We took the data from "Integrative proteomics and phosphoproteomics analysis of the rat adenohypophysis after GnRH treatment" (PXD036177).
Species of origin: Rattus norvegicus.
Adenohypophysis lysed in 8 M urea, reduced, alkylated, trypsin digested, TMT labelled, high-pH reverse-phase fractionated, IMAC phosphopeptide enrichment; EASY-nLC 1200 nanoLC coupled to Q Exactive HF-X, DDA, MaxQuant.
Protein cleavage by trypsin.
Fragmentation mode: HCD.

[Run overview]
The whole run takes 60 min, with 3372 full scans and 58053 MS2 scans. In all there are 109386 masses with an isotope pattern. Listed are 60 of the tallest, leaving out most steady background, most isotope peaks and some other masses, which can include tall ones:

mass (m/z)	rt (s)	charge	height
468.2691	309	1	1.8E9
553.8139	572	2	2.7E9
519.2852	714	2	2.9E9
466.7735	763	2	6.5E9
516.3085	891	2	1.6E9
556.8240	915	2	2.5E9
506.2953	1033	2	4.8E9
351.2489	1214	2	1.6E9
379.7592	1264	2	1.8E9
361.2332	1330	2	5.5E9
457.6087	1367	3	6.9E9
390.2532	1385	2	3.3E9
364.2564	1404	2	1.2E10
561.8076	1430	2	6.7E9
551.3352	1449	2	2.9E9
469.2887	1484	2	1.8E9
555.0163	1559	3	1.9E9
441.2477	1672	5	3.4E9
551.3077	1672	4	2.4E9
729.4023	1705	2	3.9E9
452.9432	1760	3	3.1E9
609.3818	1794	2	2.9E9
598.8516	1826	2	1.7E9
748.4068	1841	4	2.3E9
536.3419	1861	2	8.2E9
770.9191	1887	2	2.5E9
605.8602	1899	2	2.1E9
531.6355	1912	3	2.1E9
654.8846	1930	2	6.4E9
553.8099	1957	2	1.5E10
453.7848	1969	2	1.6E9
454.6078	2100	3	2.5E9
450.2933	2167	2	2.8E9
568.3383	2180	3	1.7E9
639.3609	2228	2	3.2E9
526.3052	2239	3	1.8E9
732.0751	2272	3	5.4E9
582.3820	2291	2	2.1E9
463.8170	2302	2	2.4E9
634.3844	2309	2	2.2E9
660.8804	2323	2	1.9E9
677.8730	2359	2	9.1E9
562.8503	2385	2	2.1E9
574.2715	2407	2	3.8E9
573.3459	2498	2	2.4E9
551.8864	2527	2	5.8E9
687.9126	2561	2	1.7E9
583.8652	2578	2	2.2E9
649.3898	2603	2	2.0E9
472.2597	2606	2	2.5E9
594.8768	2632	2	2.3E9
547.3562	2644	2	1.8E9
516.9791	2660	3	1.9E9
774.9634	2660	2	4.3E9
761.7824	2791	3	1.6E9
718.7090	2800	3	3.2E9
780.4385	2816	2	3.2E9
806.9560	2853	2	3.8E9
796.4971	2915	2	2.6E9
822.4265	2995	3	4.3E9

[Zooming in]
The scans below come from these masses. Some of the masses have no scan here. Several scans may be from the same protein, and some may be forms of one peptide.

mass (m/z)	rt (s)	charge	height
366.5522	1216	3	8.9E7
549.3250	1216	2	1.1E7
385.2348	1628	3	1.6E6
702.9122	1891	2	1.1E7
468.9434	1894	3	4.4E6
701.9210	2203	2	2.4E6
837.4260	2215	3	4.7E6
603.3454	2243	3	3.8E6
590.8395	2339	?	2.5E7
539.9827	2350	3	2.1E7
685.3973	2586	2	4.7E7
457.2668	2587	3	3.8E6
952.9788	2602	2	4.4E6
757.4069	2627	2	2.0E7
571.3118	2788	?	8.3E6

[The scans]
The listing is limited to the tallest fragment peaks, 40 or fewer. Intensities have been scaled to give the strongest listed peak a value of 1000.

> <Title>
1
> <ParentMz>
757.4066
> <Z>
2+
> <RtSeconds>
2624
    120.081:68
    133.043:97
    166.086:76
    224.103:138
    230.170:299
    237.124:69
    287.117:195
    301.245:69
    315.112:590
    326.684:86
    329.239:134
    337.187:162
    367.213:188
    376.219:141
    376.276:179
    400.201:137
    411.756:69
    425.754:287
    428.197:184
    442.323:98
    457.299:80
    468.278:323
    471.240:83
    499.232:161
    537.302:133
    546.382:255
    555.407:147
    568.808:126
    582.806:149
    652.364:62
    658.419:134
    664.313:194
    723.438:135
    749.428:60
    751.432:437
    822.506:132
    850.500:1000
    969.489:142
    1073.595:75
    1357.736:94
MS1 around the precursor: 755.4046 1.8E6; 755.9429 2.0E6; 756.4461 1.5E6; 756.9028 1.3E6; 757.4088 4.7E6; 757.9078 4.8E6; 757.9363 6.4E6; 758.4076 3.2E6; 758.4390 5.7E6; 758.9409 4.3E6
Marked peaks: 166.086 y1+; 237.124 y2+; 664.313 y6+; 468.278 b2+; 652.364 b4+; 751.432 b5+; 850.500 b6+; 425.754 b6++; 582.806 b9++; 723.438 a5+; 822.506 a6+; 315.112 internal PGC[Carbamidomethyl]; 428.197 internal PGC[Carbamidomethyl]I; 499.232 internal PGC[Carbamidomethyl]IA; 537.302 internal PSVVPG; 120.081 F immonium; 133.043 C(cam) immonium; 230.170 intact tag
Proposed sequence: [TMT6plex]-THPSVVPGC[Carbamidomethyl]IAF
Certainty: 99%

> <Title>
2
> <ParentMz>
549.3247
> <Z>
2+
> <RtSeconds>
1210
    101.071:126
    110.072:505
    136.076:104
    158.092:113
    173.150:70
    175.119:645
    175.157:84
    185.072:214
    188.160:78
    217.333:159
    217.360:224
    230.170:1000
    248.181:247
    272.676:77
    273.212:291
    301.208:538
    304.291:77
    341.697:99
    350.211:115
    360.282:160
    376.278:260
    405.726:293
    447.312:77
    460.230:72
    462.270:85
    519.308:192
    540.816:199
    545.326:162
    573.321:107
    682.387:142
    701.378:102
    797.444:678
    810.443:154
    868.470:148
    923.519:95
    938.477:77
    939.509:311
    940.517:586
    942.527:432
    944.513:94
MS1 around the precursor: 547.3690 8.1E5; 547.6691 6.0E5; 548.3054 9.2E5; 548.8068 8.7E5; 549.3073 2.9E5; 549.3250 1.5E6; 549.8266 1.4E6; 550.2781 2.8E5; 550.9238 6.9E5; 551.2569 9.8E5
Marked peaks: 175.119 y1+; 797.444 y6+; 301.208 b1+; 545.326 b3+; 682.387 b4+; 341.697 b4++; 810.443 b5+; 405.726 b5++; 923.519 b6+; 462.270 b6++; 158.092 y1-NH3+; 273.212 a1+; 540.816 precursor-NH3++; 101.071 Q immonium; 110.072 H immonium; 230.170 intact tag
Proposed sequence: [TMT6plex]-APFHQLR
Certainty: 90%

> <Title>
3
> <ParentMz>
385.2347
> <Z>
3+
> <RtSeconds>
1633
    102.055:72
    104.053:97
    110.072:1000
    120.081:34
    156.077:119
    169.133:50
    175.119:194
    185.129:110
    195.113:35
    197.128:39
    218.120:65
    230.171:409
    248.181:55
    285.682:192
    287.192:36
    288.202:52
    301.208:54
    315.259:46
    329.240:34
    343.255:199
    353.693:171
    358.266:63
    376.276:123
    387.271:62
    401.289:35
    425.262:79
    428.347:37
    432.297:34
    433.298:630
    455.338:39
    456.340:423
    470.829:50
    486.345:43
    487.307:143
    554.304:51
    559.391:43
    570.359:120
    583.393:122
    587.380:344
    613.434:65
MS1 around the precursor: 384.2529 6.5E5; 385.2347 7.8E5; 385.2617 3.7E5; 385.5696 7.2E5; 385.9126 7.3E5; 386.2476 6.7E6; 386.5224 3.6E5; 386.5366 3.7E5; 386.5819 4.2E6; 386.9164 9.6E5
Marked peaks: 175.119 y1+; 288.202 y2+; 425.262 y3+; 554.304 y4+; 487.307 b3+; 102.055 E immonium; 110.072 H immonium; 230.171 intact tag
Proposed sequence: [TMT6plex]-SLGLEHLR
Certainty: 98%

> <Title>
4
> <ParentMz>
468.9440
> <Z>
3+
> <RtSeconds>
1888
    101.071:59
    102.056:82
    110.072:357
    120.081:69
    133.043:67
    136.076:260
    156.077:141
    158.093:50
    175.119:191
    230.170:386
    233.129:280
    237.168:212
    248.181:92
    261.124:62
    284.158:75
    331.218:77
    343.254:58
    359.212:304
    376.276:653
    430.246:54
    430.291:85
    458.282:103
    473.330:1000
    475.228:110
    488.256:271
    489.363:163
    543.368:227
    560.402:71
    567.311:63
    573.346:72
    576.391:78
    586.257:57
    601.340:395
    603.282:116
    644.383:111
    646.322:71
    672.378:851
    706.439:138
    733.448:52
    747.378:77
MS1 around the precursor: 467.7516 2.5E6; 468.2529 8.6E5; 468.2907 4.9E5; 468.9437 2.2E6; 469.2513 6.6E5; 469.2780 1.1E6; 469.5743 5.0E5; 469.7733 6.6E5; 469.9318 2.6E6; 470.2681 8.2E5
Marked peaks: 376.276 y1+; 473.330 y2+; 237.168 y2++; 733.448 y4+; 359.212 b1+; 488.256 b2+; 601.340 b3+; 672.378 b4+; 331.218 a1+; 573.346 a3+; 644.383 a4+; 233.129 internal PY-CO; 261.124 internal PY; 102.056 E immonium; 136.076 Y immonium; 230.170 intact tag
Proposed sequence: [TMT6plex]-EELAPYPK[TMT6plex]
Certainty: 99%

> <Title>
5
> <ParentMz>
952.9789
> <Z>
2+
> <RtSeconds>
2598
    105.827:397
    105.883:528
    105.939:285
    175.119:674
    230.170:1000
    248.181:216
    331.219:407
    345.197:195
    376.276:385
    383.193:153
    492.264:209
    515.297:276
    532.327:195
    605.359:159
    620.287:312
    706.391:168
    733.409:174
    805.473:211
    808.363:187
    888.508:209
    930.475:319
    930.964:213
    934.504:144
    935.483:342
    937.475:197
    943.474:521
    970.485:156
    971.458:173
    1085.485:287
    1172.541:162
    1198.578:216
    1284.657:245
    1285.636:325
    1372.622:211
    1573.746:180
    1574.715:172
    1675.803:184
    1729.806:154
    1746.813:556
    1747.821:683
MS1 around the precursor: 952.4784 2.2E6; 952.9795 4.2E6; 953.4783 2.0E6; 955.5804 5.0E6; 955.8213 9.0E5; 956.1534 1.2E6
Marked peaks: 376.276 y1+; 970.485 y6+; 1172.541 y8+; 345.197 b1+; 492.264 b2+; 605.359 b3+; 733.409 b4+; 935.483 b6+; 230.170 intact tag
Proposed sequence: [TMT6plex]-DFLQSDEAC[Carbamidomethyl]FSK[TMT6plex]
Certainty: 90%
Further peaks fit a co-eluting peptide: [TMT6plex]-TC[Carbamidomethyl]ESTYNLSSPFLR (2+, m/z 952.47): 175.119 y1+; 532.327 y4+; 620.287 b3+; 706.391 y6+; 1284.657 y11+; 1372.622 b10+

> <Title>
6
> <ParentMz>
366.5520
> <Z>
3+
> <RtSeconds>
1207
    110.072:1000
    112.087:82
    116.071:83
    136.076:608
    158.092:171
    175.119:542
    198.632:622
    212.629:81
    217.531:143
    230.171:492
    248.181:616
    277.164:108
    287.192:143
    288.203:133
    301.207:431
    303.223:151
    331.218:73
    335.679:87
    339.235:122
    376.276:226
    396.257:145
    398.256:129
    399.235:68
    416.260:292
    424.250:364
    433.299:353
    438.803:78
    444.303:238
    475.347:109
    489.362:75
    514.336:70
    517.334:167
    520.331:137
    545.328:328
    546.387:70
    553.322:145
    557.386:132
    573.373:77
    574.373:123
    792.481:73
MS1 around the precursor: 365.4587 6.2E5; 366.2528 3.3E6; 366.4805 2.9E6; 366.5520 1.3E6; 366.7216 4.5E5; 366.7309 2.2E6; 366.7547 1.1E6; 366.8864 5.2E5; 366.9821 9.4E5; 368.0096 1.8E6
The same neutral mass as scan 2, at another charge and at about the same time. Recurring here: scan 2's b1+, b3+ and y1+.
Marked peaks: 175.119 y1+; 288.203 y2+; 416.260 y3+; 553.322 y4+; 277.164 y4++; 301.207 b1+; 398.256 b2+; 545.328 b3+; 158.092 y1-NH3+; 399.235 y3-NH3+; 517.334 a3+; 110.072 H immonium; 112.087 R-NH3 immonium; 230.171 intact tag
Proposed sequence: [TMT6plex]-APFHQLR
Certainty: 99%

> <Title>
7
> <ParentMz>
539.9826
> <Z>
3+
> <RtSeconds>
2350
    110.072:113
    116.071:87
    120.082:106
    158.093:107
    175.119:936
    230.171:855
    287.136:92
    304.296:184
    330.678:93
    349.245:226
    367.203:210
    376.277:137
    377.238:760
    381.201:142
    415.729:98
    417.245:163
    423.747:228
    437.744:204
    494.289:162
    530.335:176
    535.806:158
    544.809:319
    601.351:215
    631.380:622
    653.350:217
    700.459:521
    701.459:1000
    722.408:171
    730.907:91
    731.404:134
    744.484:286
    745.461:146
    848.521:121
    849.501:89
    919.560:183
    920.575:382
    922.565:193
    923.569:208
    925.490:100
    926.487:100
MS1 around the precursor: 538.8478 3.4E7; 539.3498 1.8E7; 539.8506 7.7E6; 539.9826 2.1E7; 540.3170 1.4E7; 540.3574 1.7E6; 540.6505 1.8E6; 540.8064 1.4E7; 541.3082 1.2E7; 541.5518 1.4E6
Marked peaks: 175.119 y1+; 417.245 y3+; 530.335 y4+; 631.380 y5+; 330.678 b3++; 381.201 b4++; 437.744 b5++; 494.289 b6++; 544.809 b7++; 601.351 b8++; 158.093 y1-NH3+; 287.136 y2-NH3+; 535.806 b7-H2O++; 230.171 intact tag
Proposed sequence: [TMT6plex]-RC[Carbamidomethyl]NTLITLIER
Certainty: 99%

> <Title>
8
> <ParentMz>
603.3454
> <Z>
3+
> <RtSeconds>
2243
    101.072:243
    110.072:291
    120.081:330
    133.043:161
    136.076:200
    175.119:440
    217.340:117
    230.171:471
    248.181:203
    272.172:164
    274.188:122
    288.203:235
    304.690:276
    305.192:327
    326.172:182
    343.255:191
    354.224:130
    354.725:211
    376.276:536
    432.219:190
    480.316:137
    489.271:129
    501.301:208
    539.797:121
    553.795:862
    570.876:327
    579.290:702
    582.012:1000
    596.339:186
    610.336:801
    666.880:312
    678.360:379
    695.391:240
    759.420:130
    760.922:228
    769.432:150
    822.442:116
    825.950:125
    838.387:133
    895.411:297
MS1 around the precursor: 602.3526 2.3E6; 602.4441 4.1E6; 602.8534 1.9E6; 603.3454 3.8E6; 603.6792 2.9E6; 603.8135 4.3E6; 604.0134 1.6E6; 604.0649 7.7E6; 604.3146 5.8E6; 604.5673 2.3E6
Marked peaks: 175.119 y1+; 288.203 y2+; 343.255 b1+; 501.301 b5++; 695.391 b8++; 760.922 b9++; 582.012 precursor-CH4SO+++; 101.072 Q immonium; 230.171 intact tag
Proposed sequence: [TMT6plex]-IGK[TMT6plex]DEM[Oxidation]LQMIR
Certainty: 80%
Next best: [TMT6plex]-IGK[TMT6plex]DEMLQM[Oxidation]IR - 10%
Further peaks fit a co-eluting peptide: [TMT6plex]-RDPLHEELLGQGC[Carbamidomethyl]VFQER (4+, m/z 603.81): 432.219 y3+; 579.290 y4+; 678.360 y5+; 838.387 y6+; 895.411 y7+

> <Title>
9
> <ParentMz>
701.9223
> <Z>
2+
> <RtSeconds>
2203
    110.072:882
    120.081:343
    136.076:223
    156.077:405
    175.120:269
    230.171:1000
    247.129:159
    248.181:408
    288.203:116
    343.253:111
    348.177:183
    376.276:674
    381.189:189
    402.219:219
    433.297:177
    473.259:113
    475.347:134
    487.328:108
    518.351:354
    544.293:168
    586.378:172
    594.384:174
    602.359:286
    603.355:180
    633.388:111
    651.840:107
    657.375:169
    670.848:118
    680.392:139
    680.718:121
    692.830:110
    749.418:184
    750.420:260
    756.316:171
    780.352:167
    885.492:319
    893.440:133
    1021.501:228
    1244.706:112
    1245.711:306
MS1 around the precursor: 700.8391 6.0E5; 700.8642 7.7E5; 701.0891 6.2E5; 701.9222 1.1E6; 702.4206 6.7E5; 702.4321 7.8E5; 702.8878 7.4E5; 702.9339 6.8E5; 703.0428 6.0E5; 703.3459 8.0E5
Marked peaks: 376.276 y1+; 518.351 y3+; 402.219 b2+; 473.259 b3+; 544.293 b4+; 657.375 b5+; 885.492 b7+; 230.171 intact tag
Proposed sequence: [TMT6plex]-GDAALLDAAK[TMT6plex]
Certainty: 99%

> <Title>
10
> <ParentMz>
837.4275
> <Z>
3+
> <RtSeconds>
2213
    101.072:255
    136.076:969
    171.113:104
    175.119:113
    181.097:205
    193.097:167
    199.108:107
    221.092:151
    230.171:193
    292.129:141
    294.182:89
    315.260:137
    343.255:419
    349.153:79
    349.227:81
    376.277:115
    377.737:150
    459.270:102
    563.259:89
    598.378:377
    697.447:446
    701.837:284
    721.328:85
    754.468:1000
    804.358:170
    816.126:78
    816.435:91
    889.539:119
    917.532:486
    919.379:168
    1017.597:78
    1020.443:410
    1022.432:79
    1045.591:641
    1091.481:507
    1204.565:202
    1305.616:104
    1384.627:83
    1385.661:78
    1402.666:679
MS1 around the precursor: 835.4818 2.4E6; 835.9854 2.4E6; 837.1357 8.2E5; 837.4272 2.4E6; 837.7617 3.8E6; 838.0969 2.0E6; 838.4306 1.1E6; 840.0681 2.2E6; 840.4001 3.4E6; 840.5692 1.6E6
Marked peaks: none made
Proposed sequence: no reliable match

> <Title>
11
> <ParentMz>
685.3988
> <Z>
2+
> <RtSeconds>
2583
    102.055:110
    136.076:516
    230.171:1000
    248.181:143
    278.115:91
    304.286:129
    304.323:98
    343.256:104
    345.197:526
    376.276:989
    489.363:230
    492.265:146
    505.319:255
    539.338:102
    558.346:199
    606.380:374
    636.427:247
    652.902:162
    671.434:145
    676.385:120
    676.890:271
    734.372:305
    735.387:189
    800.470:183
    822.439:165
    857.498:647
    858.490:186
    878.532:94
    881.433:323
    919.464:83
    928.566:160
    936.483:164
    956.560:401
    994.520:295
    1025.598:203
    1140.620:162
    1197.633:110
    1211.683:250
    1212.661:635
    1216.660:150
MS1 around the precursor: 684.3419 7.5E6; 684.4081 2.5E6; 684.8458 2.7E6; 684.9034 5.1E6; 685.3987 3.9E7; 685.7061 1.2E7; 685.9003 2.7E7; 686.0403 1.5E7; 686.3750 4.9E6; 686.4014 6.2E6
Marked peaks: 376.276 y1+; 489.363 y2+; 636.427 y3+; 878.532 y5+; 1025.598 y6+; 345.197 b1+; 492.265 b2+; 734.372 b4+; 881.433 b5+; 994.520 b6+; 676.385 precursor-H2O++; 676.890 precursor-NH3++; 230.171 intact tag
Proposed sequence: [TMT6plex]-DFNQFIK[TMT6plex]
Certainty: 99%
Further peaks fit a co-eluting peptide: [TMT6plex]-LTNLEGVYNSETEK[TMT6plex] (3+, m/z 685.71): 505.319 y2+; 558.346 b3+; 671.434 b4+; 800.470 b5+; 822.439 y5+; 857.498 b6+; 936.483 y6+; 956.560 b7+

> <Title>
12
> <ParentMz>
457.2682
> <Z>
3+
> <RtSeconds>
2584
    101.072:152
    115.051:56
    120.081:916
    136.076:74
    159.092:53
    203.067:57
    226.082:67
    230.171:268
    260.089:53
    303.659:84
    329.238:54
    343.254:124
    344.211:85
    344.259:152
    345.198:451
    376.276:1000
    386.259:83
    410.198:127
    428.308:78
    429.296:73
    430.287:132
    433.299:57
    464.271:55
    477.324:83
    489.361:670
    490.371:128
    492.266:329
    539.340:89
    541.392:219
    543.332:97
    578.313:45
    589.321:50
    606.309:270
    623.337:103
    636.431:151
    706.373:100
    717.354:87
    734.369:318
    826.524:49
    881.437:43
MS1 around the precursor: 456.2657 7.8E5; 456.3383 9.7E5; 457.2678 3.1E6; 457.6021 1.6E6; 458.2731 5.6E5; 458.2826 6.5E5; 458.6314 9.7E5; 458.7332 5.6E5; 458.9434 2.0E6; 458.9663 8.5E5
The same neutral mass as scan 11, in a different charge state and at about the same time. The peaks in common include that scan's b1+, b2+, b4+, b5+, y1+, y2+ and y3+.
Marked peaks: 376.276 y1+; 489.361 y2+; 636.431 y3+; 345.198 b1+; 492.266 b2+; 606.309 b3+; 734.369 b4+; 881.437 b5+; 464.271 a2+; 578.313 a3+; 706.373 a4+; 101.072 Q immonium; 120.081 F immonium; 230.171 intact tag
Proposed sequence: [TMT6plex]-DFNQFIK[TMT6plex]
Certainty: 99%

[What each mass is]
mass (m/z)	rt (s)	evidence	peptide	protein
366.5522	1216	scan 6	[TMT6plex]-APFHQLR	Smarca5
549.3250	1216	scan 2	[TMT6plex]-APFHQLR	Smarca5
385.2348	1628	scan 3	[TMT6plex]-SLGLEHLR	Tnks
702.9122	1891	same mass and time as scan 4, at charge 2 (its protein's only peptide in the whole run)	[TMT6plex]-EELAPYPK[TMT6plex]	Pqbp1 (rests on one peptide)
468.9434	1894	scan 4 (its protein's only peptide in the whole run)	[TMT6plex]-EELAPYPK[TMT6plex]	Pqbp1 (rests on one peptide)
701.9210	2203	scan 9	[TMT6plex]-GDAALLDAAK[TMT6plex]	Tnks
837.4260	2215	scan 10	unassigned	-
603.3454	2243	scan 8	[TMT6plex]-IGK[TMT6plex]DEM[Oxidation]LQMIR (site uncertain)	Smarca5
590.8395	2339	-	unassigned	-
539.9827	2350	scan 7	[TMT6plex]-RC[Carbamidomethyl]NTLITLIER	Smarca5
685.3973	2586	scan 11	[TMT6plex]-DFNQFIK[TMT6plex]	Smarca5
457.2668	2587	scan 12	[TMT6plex]-DFNQFIK[TMT6plex]	Smarca5
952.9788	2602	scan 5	[TMT6plex]-DFLQSDEAC[Carbamidomethyl]FSK[TMT6plex]	Zfp598
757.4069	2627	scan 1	[TMT6plex]-THPSVVPGC[Carbamidomethyl]IAF	Nsf
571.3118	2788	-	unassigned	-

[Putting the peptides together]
- Scans 2, 6, 7, 8, 11 and 12: 4 peptides of SWI/SNF related, matrix associated, actin dependent regulator of chromatin, subfamily a, member 5 (Smarca5, A0A8I5ZQQ5). These scans cover residues 644-654, 848-854, 929-935 and 999-1009 of its 1051 residues.
- Scans 3 and 9: 2 peptides of Poly [ADP-ribose] polymerase (Tnks, A0ABK0LGN7). These scans cover residues 793-802 and 1027-1034 of its 1363 residues.